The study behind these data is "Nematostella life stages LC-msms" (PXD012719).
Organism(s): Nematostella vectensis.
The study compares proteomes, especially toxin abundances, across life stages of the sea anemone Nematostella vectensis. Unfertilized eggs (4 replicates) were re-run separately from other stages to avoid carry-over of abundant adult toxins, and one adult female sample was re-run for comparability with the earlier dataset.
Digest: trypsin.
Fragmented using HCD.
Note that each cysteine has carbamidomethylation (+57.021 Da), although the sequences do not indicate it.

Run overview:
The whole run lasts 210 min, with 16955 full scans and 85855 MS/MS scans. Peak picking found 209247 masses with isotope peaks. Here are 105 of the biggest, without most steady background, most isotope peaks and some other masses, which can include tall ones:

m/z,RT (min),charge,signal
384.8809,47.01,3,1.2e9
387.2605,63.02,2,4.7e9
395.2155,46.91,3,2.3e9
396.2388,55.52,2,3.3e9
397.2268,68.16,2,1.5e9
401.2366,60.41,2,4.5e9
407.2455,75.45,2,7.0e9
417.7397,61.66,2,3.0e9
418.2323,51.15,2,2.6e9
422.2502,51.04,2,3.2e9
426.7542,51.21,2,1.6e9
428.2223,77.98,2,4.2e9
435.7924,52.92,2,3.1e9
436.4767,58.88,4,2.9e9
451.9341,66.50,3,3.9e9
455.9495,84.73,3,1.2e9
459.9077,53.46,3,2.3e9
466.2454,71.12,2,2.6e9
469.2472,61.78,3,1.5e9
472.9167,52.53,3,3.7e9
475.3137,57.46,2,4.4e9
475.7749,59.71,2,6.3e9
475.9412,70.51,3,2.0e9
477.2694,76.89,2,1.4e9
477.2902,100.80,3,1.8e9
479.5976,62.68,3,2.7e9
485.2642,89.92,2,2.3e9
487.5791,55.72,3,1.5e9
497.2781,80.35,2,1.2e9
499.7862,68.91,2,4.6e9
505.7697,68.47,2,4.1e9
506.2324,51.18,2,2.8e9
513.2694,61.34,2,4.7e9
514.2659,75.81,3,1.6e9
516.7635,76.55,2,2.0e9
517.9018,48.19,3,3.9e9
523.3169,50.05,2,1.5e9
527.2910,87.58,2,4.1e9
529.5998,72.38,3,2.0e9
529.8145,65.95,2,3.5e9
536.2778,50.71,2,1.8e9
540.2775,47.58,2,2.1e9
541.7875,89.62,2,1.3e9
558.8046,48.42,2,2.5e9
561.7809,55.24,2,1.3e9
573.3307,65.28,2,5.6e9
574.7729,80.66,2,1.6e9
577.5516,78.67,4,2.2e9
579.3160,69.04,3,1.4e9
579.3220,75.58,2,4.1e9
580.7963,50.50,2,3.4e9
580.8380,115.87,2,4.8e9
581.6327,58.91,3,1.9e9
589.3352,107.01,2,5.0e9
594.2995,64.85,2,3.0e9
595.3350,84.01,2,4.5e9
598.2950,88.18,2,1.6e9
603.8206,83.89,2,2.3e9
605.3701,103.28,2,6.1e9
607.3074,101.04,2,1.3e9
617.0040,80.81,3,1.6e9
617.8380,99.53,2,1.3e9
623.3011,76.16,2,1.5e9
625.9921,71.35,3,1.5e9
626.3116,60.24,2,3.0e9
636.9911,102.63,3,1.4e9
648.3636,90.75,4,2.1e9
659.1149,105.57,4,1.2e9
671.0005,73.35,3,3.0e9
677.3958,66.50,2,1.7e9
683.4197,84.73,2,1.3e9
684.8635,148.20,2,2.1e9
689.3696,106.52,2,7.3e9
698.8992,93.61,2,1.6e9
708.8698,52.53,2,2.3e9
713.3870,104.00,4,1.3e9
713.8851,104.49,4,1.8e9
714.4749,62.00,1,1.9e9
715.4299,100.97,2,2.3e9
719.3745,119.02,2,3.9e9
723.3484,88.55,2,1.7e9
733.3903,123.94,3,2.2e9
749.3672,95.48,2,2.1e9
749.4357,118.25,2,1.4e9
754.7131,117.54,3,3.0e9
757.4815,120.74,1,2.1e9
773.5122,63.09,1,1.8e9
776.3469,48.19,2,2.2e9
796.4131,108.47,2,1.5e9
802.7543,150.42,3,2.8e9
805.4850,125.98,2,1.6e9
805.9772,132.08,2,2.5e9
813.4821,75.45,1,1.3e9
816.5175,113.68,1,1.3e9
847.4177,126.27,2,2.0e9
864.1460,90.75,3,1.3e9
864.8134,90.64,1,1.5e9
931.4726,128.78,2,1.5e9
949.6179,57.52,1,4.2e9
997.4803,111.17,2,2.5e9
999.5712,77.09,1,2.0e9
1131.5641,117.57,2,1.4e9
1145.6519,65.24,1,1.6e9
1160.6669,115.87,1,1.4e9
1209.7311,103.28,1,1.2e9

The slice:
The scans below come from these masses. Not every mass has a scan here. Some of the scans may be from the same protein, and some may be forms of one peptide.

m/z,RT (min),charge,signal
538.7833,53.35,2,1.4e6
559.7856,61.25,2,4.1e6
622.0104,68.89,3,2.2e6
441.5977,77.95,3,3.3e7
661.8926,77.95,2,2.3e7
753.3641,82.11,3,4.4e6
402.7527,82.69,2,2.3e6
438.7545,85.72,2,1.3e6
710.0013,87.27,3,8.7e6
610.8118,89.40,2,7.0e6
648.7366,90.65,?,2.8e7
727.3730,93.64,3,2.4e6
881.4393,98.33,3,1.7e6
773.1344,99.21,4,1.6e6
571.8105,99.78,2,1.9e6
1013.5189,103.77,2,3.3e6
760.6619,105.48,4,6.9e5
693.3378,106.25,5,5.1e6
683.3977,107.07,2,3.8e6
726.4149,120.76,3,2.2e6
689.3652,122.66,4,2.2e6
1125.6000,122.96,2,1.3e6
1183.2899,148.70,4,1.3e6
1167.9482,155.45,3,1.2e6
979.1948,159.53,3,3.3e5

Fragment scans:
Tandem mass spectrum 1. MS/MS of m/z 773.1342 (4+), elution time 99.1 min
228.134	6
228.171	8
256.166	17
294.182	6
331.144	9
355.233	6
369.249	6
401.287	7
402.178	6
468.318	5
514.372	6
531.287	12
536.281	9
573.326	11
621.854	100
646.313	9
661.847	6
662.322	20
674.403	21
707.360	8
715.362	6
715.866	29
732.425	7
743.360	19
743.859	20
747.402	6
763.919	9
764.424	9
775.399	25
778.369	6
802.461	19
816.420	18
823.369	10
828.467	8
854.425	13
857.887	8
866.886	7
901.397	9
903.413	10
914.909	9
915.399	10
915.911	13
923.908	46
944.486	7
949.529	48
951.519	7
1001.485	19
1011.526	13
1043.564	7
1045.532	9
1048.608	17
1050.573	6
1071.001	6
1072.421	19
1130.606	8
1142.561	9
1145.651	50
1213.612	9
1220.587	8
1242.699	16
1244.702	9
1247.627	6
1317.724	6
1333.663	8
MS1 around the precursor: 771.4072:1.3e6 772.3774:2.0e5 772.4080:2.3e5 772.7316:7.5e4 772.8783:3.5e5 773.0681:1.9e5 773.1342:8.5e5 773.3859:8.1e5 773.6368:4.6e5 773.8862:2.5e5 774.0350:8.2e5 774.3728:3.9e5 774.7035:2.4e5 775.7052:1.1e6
Call: KEFEQIPGAHGYQCSNPPVFQCLLLR as its M+1 isotope [near certain]
Protein: Kynureninase (kynu, A7SCH8)
Marked peaks:
- 294.182: internal-PPV
- 401.287: y3
- 402.178: internal-QCL
- 514.372: y4
- 573.326: y9^2+
- 621.854: y10^2+
- 674.403: y5
- 743.360: b13^2+
- 743.859: b13^2+ isotope
- 747.402: a6
- 775.399: b6
- 802.461: y6
- 823.369: b14^2+
- 857.887: b15-18^2+
- 866.886: b15^2+
- 914.909: b16-18^2+
- 915.399: b16-17^2+
- 923.908: b16^2+
- 949.529: y7
- 1145.651: y9
- 1242.699: y10
- 1333.663: y23-18^2+

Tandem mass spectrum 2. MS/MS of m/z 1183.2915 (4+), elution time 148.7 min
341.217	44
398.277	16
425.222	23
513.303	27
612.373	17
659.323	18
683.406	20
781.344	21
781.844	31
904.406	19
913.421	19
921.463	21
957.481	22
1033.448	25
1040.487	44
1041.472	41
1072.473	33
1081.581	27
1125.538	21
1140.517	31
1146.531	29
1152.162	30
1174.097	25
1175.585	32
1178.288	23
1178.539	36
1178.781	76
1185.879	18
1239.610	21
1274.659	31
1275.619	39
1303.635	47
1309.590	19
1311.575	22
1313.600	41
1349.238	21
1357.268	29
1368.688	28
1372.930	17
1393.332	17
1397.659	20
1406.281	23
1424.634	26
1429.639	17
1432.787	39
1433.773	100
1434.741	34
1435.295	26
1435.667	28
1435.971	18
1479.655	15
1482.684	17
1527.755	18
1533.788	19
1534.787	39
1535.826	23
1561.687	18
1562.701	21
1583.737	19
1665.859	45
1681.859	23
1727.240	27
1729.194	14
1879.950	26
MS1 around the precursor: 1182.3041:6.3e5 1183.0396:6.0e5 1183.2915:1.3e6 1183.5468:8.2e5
Call: KGVLDVANCFAVPFDEDDRDQNVWFLDHDYLENMYAMFK as its M+3 isotope [very likely]
Protein: 26S proteasome non-ATPase regulatory subunit 7 (NEMVEDRAFT_v1g161920, A7RRK5)
Marked peaks:
- 398.277: b4
- 425.222: y3
- 513.303: b5
- 612.373: b6
- 659.323: y5
- 683.406: b7
- 781.344: y12^2+
- 781.844: y12^2+ isotope
- 904.406: y7
- 957.481: b9
- 1033.448: y8
- 1146.531: y9
- 1175.585: b11
- 1178.288: precursor-17^4+
- 1178.539: precursor-17^4+ isotope
- 1178.781: precursor-17^4+ 2nd isotope
- 1274.659: b12
- 1309.590: y10
- 1424.634: y11
- 1561.687: y12
- 1562.701: y12 isotope
- 1583.737: b27^2+
- 1727.240: y27^2+

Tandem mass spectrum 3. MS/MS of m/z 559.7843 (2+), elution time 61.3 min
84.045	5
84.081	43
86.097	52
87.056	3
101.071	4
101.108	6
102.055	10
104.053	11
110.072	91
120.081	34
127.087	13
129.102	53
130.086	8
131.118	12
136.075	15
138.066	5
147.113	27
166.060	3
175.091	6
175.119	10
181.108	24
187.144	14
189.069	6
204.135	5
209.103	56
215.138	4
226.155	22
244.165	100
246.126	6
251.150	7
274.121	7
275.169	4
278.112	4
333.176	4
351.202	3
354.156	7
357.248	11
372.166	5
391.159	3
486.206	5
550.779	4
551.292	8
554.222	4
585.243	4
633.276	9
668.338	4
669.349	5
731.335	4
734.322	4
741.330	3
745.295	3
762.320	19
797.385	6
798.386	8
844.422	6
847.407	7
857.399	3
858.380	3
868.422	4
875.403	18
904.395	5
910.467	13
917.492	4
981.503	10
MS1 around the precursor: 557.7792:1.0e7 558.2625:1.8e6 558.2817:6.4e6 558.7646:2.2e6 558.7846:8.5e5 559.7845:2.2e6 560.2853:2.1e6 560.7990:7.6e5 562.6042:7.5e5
Call: HAYNFELPK [near certain]
Protein: Kynureninase (kynu, A7SCH8)
Marked peaks:
- 84.045: imm E-18
- 84.081: imm K-17
- 86.097: imm L/I
- 87.056: imm N
- 101.108: imm K
- 102.055: imm E
- 110.072: imm H
- 120.081: imm F
- 129.102: y1-18
- 130.086: y1-17
- 136.075: imm Y
- 147.113: y1
- 181.108: a2
- 209.103: b2
- 226.155: y2-18
- 244.165: y2
- 278.112: internal-YN
- 354.156: b3-18
- 357.248: y3
- 372.166: b3
- 391.159: internal-NFE
- 486.206: b4
- 550.779: precursor-18^2+
- 554.222: internal-YNFE
- 633.276: b5
- 734.322: a6
- 745.295: b6-17
- 762.320: b6
- 847.407: a7
- 857.399: b7-18
- 858.380: b7-17
- 875.403: b7
- 910.467: y7
- 981.503: y8

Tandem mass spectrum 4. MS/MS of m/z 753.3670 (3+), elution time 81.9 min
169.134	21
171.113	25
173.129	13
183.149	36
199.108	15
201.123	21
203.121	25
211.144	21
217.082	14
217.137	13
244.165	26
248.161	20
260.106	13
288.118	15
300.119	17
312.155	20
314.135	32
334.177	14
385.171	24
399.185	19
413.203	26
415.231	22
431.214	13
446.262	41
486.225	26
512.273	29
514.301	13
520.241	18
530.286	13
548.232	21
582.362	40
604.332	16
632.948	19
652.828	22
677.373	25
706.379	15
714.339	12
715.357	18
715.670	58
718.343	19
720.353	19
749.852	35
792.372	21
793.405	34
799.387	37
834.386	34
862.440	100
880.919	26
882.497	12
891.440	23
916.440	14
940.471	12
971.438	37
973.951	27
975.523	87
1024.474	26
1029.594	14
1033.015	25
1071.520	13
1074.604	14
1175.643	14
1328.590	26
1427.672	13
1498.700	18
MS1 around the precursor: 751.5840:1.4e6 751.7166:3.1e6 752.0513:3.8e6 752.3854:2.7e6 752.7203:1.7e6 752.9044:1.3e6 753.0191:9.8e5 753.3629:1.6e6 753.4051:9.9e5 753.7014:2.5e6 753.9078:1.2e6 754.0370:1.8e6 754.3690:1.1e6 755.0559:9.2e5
Call: LPTDAYVAVEEVHDDGTPTTK [near certain]
Protein: 26S proteasome non-ATPase regulatory subunit 7 (NEMVEDRAFT_v1g161920, A7RRK5)
Marked peaks:
- 183.149: a2
- 211.144: b2
- 248.161: y2
- 288.118: internal-TDA
- 314.135: internal-PTD
- 334.177: internal-AYV
- 385.171: internal-PTDA
- 446.262: y4
- 486.225: y9^2+
- 530.286: y5-17
- 548.232: internal-PTDAY
- 604.332: y6
- 714.339: y13^2+
- 715.670: y20^3+
- 749.852: y14^2+
- 799.387: y15^2+
- 834.386: y8
- 880.919: y16^2+
- 916.440: y17^2+
- 971.438: y9
- 973.951: y18^2+
- 1024.474: y19^2+
- 1328.590: y12
- 1427.672: y13
- 1498.700: y14

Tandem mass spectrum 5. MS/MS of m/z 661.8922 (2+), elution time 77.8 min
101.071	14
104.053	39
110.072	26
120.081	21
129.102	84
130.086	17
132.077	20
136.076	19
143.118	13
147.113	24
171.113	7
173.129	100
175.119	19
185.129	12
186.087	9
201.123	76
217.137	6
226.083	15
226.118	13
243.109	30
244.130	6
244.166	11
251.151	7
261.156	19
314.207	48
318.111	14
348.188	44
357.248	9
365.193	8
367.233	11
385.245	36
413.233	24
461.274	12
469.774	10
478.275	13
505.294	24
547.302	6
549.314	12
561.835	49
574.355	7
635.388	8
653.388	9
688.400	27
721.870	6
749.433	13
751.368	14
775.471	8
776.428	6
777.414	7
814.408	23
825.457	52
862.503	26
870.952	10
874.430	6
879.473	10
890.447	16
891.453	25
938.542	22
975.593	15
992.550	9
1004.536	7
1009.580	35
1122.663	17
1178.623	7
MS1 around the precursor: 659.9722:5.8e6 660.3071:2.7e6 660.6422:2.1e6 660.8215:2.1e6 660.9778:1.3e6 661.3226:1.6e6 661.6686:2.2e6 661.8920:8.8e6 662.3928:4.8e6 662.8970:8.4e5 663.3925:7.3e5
Call: SIIALHNLISNK [near certain]
Protein: 26S proteasome non-ATPase regulatory subunit 7 (NEMVEDRAFT_v1g161920, A7RRK5)
Marked peaks:
- 110.072: imm H
- 129.102: y1-18
- 130.086: y1-17
- 147.113: y1
- 173.129: a2
- 185.129: internal-IA
- 201.123: b2
- 244.130: y2-17
- 251.151: internal-LH
- 261.156: y2
- 314.207: b3
- 348.188: y3
- 357.248: a4
- 365.193: internal-LHN
- 367.233: b4-18
- 385.245: b4
- 413.233: y7^2+
- 461.274: y4
- 469.774: y8^2+
- 478.275: internal-LHNL
- 505.294: y9^2+
- 561.835: y10^2+
- 574.355: y5
- 635.388: b6
- 688.400: y6
- 749.433: b7
- 825.457: y7
- 938.542: y8
- 975.593: b9
- 992.550: y9-17
- 1009.580: y9
- 1122.663: y10

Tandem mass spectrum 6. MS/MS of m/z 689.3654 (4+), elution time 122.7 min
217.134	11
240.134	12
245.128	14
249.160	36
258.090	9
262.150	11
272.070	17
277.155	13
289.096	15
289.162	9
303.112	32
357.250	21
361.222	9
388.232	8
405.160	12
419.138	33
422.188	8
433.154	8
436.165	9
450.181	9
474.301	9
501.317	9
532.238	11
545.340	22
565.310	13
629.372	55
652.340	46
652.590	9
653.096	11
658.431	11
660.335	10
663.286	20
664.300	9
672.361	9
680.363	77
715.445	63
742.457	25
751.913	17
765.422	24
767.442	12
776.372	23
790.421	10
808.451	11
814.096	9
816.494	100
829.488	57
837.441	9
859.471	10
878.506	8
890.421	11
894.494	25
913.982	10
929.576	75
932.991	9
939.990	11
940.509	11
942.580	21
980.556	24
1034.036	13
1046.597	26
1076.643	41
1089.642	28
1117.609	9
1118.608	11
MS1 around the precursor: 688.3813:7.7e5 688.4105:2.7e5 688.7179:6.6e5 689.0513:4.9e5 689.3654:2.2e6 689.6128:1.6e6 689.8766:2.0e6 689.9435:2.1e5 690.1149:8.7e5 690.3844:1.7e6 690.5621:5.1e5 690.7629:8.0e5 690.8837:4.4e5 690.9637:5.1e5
Call: FPAASTLSDFWDKNKPALLSYINR [very likely]
Protein: Peptidase M14 domain-containing protein (NEMVEDRAFT_v1g836, A7SWF6)
Marked peaks:
- 217.134: a2
- 245.128: b2
- 289.162: y2
- 565.310: y4
- 652.340: y5
- 652.590: y23^4+
- 765.422: y6
- 837.441: y22^3+
- 859.471: y14^2+
- 878.506: y7
- 890.421: b9
- 1034.036: y17^2+
- 1046.597: y9

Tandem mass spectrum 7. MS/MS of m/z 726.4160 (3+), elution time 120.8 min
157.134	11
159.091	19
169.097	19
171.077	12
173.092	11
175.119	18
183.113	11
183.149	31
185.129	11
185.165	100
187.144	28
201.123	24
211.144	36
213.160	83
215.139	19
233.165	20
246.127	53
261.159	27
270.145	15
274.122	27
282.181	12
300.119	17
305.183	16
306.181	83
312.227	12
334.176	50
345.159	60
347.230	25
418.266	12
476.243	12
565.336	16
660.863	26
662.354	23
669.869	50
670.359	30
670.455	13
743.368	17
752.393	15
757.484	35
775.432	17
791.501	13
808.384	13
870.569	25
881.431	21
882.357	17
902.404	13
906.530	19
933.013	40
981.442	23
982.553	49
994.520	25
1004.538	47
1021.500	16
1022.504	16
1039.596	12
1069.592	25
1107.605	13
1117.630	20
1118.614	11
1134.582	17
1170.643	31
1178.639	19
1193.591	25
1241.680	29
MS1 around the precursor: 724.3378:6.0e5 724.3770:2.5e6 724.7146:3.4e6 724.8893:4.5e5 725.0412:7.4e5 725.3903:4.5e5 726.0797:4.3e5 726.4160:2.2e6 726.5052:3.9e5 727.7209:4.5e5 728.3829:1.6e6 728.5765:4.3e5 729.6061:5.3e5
Call: VLVYDRFGQDIISPLLTVK as its M+1 isotope [very likely]
Protein: Sec1 family domain-containing protein 1 (NEMVEDRAFT_v1g193946, A7SV88)
Marked peaks:
- 185.165: a2
- 213.160: b2
- 312.227: b3
- 347.230: y3
- 670.455: y6
- 757.484: y7
- 870.569: y8
- 933.013: y16^2+
- 982.553: y17^2+
- 1193.591: b10

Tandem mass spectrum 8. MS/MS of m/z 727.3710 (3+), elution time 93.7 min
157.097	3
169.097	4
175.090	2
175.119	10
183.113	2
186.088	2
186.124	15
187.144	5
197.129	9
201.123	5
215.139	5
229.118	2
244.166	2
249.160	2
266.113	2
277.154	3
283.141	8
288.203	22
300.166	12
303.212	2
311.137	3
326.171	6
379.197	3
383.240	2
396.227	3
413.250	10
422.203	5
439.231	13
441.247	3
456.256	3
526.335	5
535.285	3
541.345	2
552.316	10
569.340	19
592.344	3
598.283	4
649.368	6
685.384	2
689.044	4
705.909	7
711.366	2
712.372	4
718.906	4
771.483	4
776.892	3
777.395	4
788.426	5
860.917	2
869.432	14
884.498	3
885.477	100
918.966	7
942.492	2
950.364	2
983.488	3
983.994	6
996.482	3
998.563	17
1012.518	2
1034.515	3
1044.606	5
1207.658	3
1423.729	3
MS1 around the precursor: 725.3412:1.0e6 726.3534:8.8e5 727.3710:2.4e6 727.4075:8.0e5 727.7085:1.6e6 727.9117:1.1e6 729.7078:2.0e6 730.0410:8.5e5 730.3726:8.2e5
Call: LTEVGQESEYCINQLLKR [near certain]
Protein: T-complex-associated testis-expressed protein 1 (NEMVEDRAFT_v1g163817, A7RXD7)
Marked peaks:
- 175.119: y1
- 187.144: a2
- 197.129: b2-18
- 215.139: b2
- 303.212: y2
- 326.171: b3-18
- 712.372: y11^2+
- 771.483: y6
- 776.892: y12^2+
- 777.395: y12^2+ isotope
- 860.917: y14-17^2+
- 869.432: y14^2+
- 918.966: y15^2+
- 983.488: y16^2+
- 983.994: y16^2+ isotope
- 1044.606: y8
- 1207.658: y9
- 1423.729: y11

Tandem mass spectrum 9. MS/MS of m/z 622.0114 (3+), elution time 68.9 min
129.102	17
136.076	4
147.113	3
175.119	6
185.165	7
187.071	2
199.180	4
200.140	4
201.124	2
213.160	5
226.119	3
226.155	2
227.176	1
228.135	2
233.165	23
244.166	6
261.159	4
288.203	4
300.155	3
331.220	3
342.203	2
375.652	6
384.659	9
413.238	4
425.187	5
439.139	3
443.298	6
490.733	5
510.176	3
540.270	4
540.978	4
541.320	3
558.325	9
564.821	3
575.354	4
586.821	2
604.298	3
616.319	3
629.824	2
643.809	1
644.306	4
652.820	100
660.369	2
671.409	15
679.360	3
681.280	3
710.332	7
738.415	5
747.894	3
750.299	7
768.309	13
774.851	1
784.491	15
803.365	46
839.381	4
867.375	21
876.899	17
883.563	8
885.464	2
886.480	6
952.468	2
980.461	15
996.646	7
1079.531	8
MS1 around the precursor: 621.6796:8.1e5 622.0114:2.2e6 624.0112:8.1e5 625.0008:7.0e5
Call: RYCSNSVLVIIDAKPK as its M+1 isotope [near certain]
Protein: 26S proteasome non-ATPase regulatory subunit 7 (NEMVEDRAFT_v1g161920, A7RRK5)
Marked peaks:
- 129.102: y1-18
- 136.076: imm Y
- 147.113: y1
- 226.155: y2-18
- 244.166: y2
- 300.155: internal-IDA
- 342.203: internal-IID
- 375.652: b6-18^2+
- 384.659: b6^2+
- 413.238: internal-IIDA
- 425.187: b7-18^2+
- 443.298: y4
- 490.733: b8^2+
- 540.270: b9^2+
- 558.325: y5
- 671.409: y6
- 681.280: b5
- 750.299: b6-18
- 768.309: b6
- 784.491: y7
- 839.381: a7
- 867.375: b7
- 883.563: y8
- 952.468: a8
- 980.461: b8
- 996.646: y9
- 1079.531: b9

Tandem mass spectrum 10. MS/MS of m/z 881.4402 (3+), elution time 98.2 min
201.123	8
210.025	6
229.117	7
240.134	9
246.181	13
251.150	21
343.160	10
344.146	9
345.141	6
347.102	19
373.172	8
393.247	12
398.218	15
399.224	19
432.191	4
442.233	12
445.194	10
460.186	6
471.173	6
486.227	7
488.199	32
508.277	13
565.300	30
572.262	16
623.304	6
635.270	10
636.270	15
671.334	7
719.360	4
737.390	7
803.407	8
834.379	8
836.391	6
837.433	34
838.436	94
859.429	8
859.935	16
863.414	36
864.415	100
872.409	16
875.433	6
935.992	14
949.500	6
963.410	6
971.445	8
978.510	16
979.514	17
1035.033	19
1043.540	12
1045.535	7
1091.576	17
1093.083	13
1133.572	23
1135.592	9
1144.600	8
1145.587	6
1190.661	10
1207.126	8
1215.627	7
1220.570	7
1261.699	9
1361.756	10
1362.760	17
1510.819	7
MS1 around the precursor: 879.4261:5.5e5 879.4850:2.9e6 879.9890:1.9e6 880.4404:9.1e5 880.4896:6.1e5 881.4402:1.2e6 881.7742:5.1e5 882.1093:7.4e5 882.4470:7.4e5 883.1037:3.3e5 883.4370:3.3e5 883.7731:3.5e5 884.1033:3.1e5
Against scan 4, this peptide measures about 384.22 Da heavier. Shared peaks include scan 4's y8, y9 and y9^2+.
Call: DLRLPTDAYVAVEEVHDDGTPTTK [very likely]
Protein: 26S proteasome non-ATPase regulatory subunit 7 (NEMVEDRAFT_v1g161920, A7RRK5)
Marked peaks:
- 201.123: a2
- 229.117: b2
- 486.227: y9^2+
- 719.360: y7
- 834.379: y8
- 872.409: y16-17^2+
- 875.433: precursor-18^3+
- 971.445: y9
- 1045.535: b9
- 1144.600: b10
- 1215.627: b11

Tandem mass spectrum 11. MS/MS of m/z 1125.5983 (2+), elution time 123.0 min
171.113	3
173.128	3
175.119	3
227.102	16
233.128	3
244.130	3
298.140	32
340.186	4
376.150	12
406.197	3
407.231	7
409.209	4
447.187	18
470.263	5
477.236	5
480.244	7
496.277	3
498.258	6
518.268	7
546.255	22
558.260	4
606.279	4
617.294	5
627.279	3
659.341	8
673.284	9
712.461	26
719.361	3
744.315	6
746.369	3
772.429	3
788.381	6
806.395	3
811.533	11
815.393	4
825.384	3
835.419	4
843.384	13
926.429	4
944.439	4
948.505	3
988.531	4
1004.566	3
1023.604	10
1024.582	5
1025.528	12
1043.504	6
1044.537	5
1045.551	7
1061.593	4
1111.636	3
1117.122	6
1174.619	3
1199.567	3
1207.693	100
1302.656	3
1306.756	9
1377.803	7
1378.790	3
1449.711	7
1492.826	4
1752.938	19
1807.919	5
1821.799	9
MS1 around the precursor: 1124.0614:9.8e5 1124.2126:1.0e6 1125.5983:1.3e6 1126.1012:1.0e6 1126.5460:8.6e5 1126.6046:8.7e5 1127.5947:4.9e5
Call: SLPEAPYDAVPSPDVPIEILK [very likely]
Protein: legumain (NEMVEDRAFT_v1g233595, A7STU6)
Marked peaks:
- 171.113: internal-AV
- 173.128: a2
- 227.102: internal-PE
- 298.140: internal-PEA
- 340.186: internal-LPE
- 376.150: internal-PYD
- 409.209: b4-18
- 447.187: internal-APYD
- 470.263: a5
- 480.244: b5-18
- 498.258: b5
- 546.255: internal-PYDAV
- 673.284: internal-PEAPYD
- 712.461: y6
- 811.533: y7
- 926.429: b9-18
- 944.439: b9
- 1023.604: y9
- 1025.528: y19^2+
- 1043.504: b10
- 1207.693: y11
- 1306.756: y12
- 1377.803: y13
- 1492.826: y14
- 1752.938: y16

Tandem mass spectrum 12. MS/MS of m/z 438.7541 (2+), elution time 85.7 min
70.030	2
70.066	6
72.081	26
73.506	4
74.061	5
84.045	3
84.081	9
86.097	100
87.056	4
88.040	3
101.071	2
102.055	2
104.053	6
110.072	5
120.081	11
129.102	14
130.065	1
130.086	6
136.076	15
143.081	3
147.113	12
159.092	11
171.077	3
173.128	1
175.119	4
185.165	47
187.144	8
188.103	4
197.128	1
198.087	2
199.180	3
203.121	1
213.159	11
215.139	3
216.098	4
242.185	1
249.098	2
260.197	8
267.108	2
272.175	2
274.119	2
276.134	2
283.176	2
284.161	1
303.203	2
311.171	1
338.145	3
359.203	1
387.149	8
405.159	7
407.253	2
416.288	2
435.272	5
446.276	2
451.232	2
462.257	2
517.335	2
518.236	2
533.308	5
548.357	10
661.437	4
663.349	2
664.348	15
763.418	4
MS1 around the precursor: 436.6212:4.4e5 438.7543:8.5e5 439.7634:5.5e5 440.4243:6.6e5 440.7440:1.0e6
Call: LVMSWIK [near certain]
Protein: Peptidase M14 domain-containing protein (NEMVEDRAFT_v1g836, A7SWF6)
Marked peaks:
- 72.081: imm V
- 84.081: imm K-17
- 86.097: imm L/I
- 104.053: imm M
- 129.102: y1-18
- 130.086: y1-17
- 147.113: y1
- 159.092: imm W
- 185.165: a2
- 213.159: b2
- 242.185: y2-18
- 260.197: y2
- 274.119: internal-SW
- 387.149: internal-MSW-18
- 405.159: internal-MSW
- 446.276: y3
- 533.308: y4
- 664.348: y5
- 763.418: y6

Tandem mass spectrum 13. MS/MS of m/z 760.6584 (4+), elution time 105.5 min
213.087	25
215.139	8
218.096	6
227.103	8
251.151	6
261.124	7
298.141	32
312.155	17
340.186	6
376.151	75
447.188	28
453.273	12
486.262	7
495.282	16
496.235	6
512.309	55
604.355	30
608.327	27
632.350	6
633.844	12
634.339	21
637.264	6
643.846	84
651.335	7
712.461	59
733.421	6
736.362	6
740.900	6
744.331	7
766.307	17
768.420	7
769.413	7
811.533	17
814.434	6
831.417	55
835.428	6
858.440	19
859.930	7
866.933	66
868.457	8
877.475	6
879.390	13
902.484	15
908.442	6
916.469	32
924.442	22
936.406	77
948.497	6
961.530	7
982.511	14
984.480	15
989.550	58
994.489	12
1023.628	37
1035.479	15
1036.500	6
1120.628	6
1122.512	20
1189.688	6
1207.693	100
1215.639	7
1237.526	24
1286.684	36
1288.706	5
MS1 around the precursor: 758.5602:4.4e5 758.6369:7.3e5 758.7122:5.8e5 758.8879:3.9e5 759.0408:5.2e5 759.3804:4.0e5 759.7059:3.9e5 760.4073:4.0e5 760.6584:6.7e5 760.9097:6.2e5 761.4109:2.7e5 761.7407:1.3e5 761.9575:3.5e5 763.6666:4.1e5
Call: LHREPVGSLPEAPYDAVPSPDVPIEILK as its M+1 isotope [very likely]
Protein: legumain (NEMVEDRAFT_v1g233595, A7STU6)
Marked peaks:
- 213.087: internal-PD
- 227.103: internal-EP
- 251.151: b2
- 261.124: internal-PY
- 298.141: internal-PEA
- 312.155: internal-PDV
- 340.186: internal-LPE
- 376.151: internal-PYD
- 447.188: internal-APYD
- 453.273: internal-PIEI
- 495.282: b9^2+
- 512.309: y9^2+
- 604.355: y11^2+
- 608.327: b11^2+
- 643.846: b12^2+
- 651.335: internal-PDVPIE
- 712.461: y6
- 811.533: y7
- 831.417: b15^2+
- 866.933: b16^2+
- 868.457: y16-17^2+
- 916.469: b17^2+
- 989.550: b9
- 1189.688: y11-18
- 1207.693: y11
- 1215.639: b11
- 1286.684: b12

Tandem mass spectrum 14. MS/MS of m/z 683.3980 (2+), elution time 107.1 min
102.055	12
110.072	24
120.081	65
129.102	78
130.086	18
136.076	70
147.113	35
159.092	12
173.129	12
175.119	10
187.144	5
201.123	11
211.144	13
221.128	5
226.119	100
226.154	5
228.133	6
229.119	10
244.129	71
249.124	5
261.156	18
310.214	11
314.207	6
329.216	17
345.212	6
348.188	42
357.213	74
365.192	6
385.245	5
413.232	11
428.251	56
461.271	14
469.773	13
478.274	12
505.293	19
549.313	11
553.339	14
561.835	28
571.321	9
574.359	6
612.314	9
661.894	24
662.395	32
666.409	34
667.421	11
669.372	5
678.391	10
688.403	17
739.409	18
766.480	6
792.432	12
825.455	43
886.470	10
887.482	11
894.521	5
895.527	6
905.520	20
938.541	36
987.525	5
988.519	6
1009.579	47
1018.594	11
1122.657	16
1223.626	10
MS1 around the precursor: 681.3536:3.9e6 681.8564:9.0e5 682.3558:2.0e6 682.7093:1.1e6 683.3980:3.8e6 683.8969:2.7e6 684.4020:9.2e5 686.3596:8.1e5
Compared with scan 5, the neutral mass is about 43.01 Da heavier. The peaks in common include scan 5's y7, y7^2+, y8, y8^2+, y9, y9^2+, y10 and y10^2+. Moved by the same mass: that scan's b2 to 244.129, b3 to 357.213, b4 to 428.251, b6 to 678.391, b7 to 792.432.
Call: (+43.01)-SIIALHNLISNK [very likely]
Protein: 26S proteasome non-ATPase regulatory subunit 7 (NEMVEDRAFT_v1g161920, A7RRK5)
Marked peaks:
- 110.072: imm H
- 129.102: y1-18
- 130.086: y1-17
- 147.113: y1
- 173.129: internal-IS-28
- 201.123: internal-IS
- 226.119: b2-18
- 228.133: internal-NL
- 244.129: b2
- 261.156: y2
- 314.207: internal-LIS
- 329.216: a3
- 348.188: y3
- 357.213: b3
- 365.192: internal-LHN
- 413.232: y7^2+
- 428.251: b4
- 461.271: y4
- 469.773: y8^2+
- 478.274: internal-LHNL
- 505.293: y9^2+
- 561.835: y10^2+
- 574.359: y5
- 678.391: b6
- 688.403: y6
- 792.432: b7
- 825.455: y7
- 905.520: b8
- 938.541: y8
- 1009.579: y9
- 1018.594: b9
- 1122.657: y10

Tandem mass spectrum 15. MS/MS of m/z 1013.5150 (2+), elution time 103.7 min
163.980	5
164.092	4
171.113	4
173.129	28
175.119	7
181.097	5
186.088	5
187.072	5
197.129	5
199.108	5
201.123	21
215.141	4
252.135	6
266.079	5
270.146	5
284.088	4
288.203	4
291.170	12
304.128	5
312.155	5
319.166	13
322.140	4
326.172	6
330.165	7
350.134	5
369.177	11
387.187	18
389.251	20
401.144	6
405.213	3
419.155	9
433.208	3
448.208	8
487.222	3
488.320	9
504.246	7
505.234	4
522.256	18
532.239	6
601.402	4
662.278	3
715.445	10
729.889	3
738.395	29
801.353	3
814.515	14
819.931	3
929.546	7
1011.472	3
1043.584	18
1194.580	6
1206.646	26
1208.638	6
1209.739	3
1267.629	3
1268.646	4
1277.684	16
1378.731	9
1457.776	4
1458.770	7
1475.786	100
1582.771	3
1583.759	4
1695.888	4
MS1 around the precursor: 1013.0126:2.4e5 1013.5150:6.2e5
Call: SLQESEKLYKTAEALCR [toss-up]
Marked peaks:
- 173.129: a2
- 175.119: y1
- 201.123: b2
- 312.155: b3-17
- 1206.646: b10
- 1378.731: b12

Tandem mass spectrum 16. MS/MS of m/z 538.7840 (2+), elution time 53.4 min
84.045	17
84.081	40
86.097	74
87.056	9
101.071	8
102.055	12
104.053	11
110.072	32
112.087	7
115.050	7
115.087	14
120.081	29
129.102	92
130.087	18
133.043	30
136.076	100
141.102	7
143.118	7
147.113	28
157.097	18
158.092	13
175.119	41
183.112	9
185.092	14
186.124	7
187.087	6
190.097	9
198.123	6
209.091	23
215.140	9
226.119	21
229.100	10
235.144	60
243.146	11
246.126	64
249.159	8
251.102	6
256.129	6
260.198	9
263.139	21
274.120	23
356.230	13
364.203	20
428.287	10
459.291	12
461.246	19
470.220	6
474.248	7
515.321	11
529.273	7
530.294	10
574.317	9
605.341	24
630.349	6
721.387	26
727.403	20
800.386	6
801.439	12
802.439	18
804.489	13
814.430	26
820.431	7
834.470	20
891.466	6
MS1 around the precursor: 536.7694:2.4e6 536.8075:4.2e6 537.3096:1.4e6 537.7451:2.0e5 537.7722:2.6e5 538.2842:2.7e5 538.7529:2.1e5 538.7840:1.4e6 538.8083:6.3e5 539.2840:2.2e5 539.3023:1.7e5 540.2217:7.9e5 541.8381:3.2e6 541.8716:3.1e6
Call: VYSPDSPALK [near certain]
Protein: Cupin-like domain-containing protein (NEMVEDRAFT_v1g102483, A7S2W6)
Marked peaks:
- 84.081: imm K-17
- 86.097: imm L/I
- 129.102: y1-18
- 130.087: y1-17
- 136.076: imm Y
- 147.113: y1
- 235.144: a2
- 249.159: y5-18^2+
- 256.129: internal-SPA
- 260.198: y2
- 263.139: b2
- 364.203: y7^2+
- 428.287: y4
- 515.321: y5
- 630.349: y6
- 727.403: y7
- 814.430: y8

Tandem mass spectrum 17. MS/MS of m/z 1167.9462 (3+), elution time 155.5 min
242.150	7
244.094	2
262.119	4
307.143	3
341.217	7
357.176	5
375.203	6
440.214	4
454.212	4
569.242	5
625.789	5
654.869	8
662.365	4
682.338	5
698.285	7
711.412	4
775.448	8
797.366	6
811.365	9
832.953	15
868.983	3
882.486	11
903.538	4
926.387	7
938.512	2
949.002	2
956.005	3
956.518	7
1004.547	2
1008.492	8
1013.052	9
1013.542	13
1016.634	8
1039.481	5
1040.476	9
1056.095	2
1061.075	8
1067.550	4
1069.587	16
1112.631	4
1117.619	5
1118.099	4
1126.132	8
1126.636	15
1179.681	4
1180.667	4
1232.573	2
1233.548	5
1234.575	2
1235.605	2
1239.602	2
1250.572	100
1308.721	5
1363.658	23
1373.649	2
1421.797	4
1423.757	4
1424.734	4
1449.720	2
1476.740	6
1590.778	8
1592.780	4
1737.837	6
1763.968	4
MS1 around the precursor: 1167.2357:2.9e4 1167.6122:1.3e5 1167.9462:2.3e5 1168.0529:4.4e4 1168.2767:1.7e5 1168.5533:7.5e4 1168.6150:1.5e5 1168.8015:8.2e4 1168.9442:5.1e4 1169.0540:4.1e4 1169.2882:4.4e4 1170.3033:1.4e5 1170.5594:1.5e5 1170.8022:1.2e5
Call: KLPVNHTIIYELQDVFNLLPNLDIEDFCK as its M+1 isotope [near certain]
Protein: 26S proteasome non-ATPase regulatory subunit 7 (NEMVEDRAFT_v1g161920, A7RRK5)
Marked peaks:
- 242.150: internal-LQ
- 244.094: internal-QD
- 262.119: internal-FN
- 307.143: y2
- 341.217: internal-NLL
- 357.176: internal-LQD
- 375.203: internal-FNL
- 440.214: internal-PNLD
- 454.212: y3
- 569.242: y4
- 625.789: y10^2+
- 654.869: b11^2+
- 662.365: internal-PVNHTI
- 682.338: y11^2+
- 698.285: y5
- 711.412: b12^2+
- 775.448: b13^2+
- 811.365: y6
- 832.953: b14^2+
- 882.486: b15^2+
- 903.538: b8
- 926.387: y7
- 956.005: b16^2+
- 1004.547: b17-17^2+
- 1013.052: b17^2+
- 1016.634: b9
- 1039.481: y8
- 1040.476: y8 isotope
- 1061.075: b18-17^2+
- 1069.587: b18^2+
- 1117.619: b19-17^2+
- 1126.132: b19^2+
- 1126.636: b19^2+ isotope
- 1179.681: b10
- 1232.573: y10-18
- 1233.548: y10-17
- 1234.575: y20-17^2+
- 1250.572: y10
- 1308.721: b11
- 1363.658: y11
- 1421.797: b12
- 1476.740: y12
- 1590.778: y13
- 1737.837: y14
- 1763.968: b15

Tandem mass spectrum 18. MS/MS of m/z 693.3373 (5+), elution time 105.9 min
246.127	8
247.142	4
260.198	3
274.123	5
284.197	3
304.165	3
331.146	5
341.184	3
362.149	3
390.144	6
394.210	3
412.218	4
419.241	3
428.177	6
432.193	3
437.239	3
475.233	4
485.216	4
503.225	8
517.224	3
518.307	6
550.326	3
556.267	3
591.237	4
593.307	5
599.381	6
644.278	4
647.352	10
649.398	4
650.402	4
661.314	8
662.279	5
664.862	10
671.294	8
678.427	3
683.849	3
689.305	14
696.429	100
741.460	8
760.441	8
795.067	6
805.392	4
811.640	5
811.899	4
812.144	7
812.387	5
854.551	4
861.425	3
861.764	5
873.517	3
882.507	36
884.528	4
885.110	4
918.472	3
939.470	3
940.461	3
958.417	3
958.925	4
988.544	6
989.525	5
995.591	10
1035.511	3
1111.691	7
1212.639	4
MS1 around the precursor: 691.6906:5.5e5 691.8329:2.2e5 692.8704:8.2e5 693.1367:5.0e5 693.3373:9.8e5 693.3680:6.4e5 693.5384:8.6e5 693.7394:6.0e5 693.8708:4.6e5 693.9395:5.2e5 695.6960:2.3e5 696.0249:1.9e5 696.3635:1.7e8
Call: AFPSDQYAAQSQVHFHGFDPDKDIIEVFPR as its M+1 isotope [very likely]
Protein: Kynureninase (kynu, A7SCH8)
Marked peaks:
- 419.241: y3
- 518.307: y4
- 647.352: y5
- 664.862: y11^2+
- 760.441: y6
- 795.067: y20^3+
- 861.425: y22^3+
- 861.764: y22^3+ isotope
- 873.517: y7
- 885.110: y23^3+
- 939.470: y24^3+
- 988.544: y8

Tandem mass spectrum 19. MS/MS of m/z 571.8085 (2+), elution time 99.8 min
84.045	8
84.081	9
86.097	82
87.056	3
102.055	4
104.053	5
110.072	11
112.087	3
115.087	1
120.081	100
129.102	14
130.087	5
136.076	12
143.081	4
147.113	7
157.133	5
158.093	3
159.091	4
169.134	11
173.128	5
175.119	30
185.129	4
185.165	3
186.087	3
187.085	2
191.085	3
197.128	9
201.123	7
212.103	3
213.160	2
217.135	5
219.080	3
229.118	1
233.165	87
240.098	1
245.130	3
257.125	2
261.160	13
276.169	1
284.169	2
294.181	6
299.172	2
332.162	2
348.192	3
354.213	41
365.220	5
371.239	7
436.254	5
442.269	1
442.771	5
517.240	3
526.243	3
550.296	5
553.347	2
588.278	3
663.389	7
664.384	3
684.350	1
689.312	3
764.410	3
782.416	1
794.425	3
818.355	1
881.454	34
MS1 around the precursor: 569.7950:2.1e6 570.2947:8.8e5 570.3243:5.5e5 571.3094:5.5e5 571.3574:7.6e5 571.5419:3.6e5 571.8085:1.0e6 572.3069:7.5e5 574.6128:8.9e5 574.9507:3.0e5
Call: FISMLNAAFK as its M+1 isotope [near certain]
Protein: Kynureninase (kynu, A7SCH8)
Marked peaks:
- 84.081: imm K-17
- 86.097: imm L/I
- 87.056: imm N
- 104.053: imm M
- 115.087: internal-AA-28
- 120.081: imm F
- 129.102: y1-18
- 130.087: y1-17
- 143.081: internal-AA
- 147.113: y1
- 158.093: internal-NA-28
- 173.128: internal-IS-28
- 186.087: internal-NA
- 191.085: internal-SM-28
- 201.123: internal-IS
- 217.135: internal-ML-28
- 219.080: internal-SM
- 233.165: a2
- 245.130: internal-ML
- 257.125: internal-NAA
- 261.160: b2
- 276.169: y2-18
- 294.181: y2
- 299.172: internal-LNA
- 332.162: internal-ISM
- 348.192: b3
- 365.220: y3
- 436.254: y4
- 550.296: y5
- 663.389: y6
- 794.425: y7
- 881.454: y8

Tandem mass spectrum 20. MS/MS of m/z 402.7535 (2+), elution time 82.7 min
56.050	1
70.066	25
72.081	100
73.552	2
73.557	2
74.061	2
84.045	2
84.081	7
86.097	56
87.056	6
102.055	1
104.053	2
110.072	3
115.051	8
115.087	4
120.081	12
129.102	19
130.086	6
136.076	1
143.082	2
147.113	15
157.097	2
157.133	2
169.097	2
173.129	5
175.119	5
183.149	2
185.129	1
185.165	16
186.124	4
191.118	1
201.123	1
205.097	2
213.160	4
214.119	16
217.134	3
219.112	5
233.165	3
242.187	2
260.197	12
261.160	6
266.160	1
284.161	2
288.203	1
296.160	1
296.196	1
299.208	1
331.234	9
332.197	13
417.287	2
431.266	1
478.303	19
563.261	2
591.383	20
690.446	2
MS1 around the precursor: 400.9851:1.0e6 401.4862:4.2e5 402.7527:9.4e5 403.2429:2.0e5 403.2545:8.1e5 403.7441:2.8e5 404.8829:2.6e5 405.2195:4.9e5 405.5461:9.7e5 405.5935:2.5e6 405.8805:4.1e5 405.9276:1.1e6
Call: NVLFLAK [toss-up] / NLVFLAK [long shot]
These differ by one swap of neighbours.
Marked peaks for the first candidate:
- 72.081: imm V
- 84.081: imm K-17
- 86.097: imm L/I
- 87.056: a1
- 120.081: imm F
- 129.102: y1-18
- 130.086: y1-17
- 147.113: y1
- 157.133: internal-LA-28
- 185.129: internal-LA
- 185.165: internal-VL-28
- 186.124: a2
- 201.123: y2-17
- 213.160: internal-VL
- 214.119: b2
- 233.165: internal-LF-28
- 261.160: internal-LF
- 296.196: y5^2+
- 299.208: a3
- 331.234: y3
- 332.197: internal-FLA
- 478.303: y4
- 591.383: y5

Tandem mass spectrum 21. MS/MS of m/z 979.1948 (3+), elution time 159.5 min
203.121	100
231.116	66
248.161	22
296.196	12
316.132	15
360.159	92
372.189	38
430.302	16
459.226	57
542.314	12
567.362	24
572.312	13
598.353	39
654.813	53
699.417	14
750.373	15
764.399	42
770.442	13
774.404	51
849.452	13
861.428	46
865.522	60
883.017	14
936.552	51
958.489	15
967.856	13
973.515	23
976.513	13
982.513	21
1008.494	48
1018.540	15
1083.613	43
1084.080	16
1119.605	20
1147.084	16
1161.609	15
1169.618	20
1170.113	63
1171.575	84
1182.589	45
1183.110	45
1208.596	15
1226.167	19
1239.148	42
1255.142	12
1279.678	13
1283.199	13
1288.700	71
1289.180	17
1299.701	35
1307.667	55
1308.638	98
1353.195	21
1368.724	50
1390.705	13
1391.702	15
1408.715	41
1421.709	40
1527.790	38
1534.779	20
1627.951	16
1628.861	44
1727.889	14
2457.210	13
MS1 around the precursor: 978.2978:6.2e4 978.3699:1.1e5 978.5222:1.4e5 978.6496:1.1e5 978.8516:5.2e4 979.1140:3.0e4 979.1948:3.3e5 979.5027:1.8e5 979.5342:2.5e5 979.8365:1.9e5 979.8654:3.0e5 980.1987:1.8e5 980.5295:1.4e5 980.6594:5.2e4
Call: AKGDLLTAYLELLLLHYFSPSNDITK [near certain]
Protein: Kynureninase (kynu, A7SCH8)
Marked peaks:
- 248.161: y2
- 372.189: b4
- 572.312: y5-18
- 598.353: b6
- 654.813: y11^2+
- 699.417: b7
- 770.442: b8
- 774.404: y7
- 861.428: y8
- 883.017: b16^2+
- 973.515: precursor-17^3+
- 1008.494: y9
- 1169.618: y20^2+
- 1171.575: y10
- 1226.167: y21^2+
- 1279.678: b23-17^2+
- 1288.700: b12
- 1308.638: y11
- 1368.724: y24^2+
- 1421.709: y12
- 1534.779: y13
- 1627.951: b15

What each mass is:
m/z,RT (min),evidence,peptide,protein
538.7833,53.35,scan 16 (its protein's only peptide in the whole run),VYSPDSPALK,Cupin-like domain-containing protein (A7S2W6) (rests on one peptide)
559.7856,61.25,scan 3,HAYNFELPK,kynu
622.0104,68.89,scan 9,RYCSNSVLVIIDAKPK as its M+1 isotope,26S proteasome non-ATPase regulatory subunit 7 (A7RRK5)
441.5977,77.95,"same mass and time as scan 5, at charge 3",SIIALHNLISNK,26S proteasome non-ATPase regulatory subunit 7 (A7RRK5)
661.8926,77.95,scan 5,SIIALHNLISNK,26S proteasome non-ATPase regulatory subunit 7 (A7RRK5)
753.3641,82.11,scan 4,LPTDAYVAVEEVHDDGTPTTK,26S proteasome non-ATPase regulatory subunit 7 (A7RRK5)
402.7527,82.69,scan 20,NVLFLAK (uncertain),-
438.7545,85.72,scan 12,LVMSWIK,Peptidase M14 domain-containing protein (A7SWF6)
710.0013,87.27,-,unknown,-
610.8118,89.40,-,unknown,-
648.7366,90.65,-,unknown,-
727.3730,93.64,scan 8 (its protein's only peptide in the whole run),LTEVGQESEYCINQLLKR,T-complex-associated testis-expressed protein 1 (A7RXD7) (rests on one peptide)
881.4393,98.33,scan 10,DLRLPTDAYVAVEEVHDDGTPTTK,26S proteasome non-ATPase regulatory subunit 7 (A7RRK5)
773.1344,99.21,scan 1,KEFEQIPGAHGYQCSNPPVFQCLLLR as its M+1 isotope,kynu
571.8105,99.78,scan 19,FISMLNAAFK as its M+1 isotope,kynu
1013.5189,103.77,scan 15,SLQESEKLYKTAEALCR (uncertain),-
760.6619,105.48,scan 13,LHREPVGSLPEAPYDAVPSPDVPIEILK as its M+1 isotope,legumain (A7STU6)
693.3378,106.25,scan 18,AFPSDQYAAQSQVHFHGFDPDKDIIEVFPR as its M+1 isotope,kynu
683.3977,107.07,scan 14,(+43.01)-SIIALHNLISNK,26S proteasome non-ATPase regulatory subunit 7 (A7RRK5)
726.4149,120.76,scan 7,VLVYDRFGQDIISPLLTVK as its M+1 isotope,Sec1 family domain-containing protein 1 (A7SV88)
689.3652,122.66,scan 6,FPAASTLSDFWDKNKPALLSYINR,Peptidase M14 domain-containing protein (A7SWF6)
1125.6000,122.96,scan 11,SLPEAPYDAVPSPDVPIEILK,legumain (A7STU6)
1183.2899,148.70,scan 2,KGVLDVANCFAVPFDEDDRDQNVWFLDHDYLENMYAMFK as its M+3 isotope,26S proteasome non-ATPase regulatory subunit 7 (A7RRK5)
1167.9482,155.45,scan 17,KLPVNHTIIYELQDVFNLLPNLDIEDFCK as its M+1 isotope,26S proteasome non-ATPase regulatory subunit 7 (A7RRK5)
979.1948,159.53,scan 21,AKGDLLTAYLELLLLHYFSPSNDITK,kynu

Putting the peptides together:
- Scans 1, 3, 18, 19 and 21: 5 peptides of Kynureninase (kynu, A7SCH8). These scans cover residues 160-189, 290-298, 315-340, 356-381 and 450-459 of its 465 residues.
- Scans 2, 4, 5, 9, 10, 14 and 17: 6 peptides of 26S proteasome non-ATPase regulatory subunit 7 (NEMVEDRAFT_v1g161920, A7RRK5). These scans cover residues 47-85, 116-155, 221-249 and 270-281 of its 335 residues.
- Scans 6 and 12: 2 peptides of Peptidase M14 domain-containing protein (NEMVEDRAFT_v1g836, A7SWF6). These scans cover residues 160-166 and 275-298 of its 378 residues.
- Scans 11 and 13: 2 peptides of legumain (NEMVEDRAFT_v1g233595, A7STU6). These scans cover residues 304-331 of its 445 residues.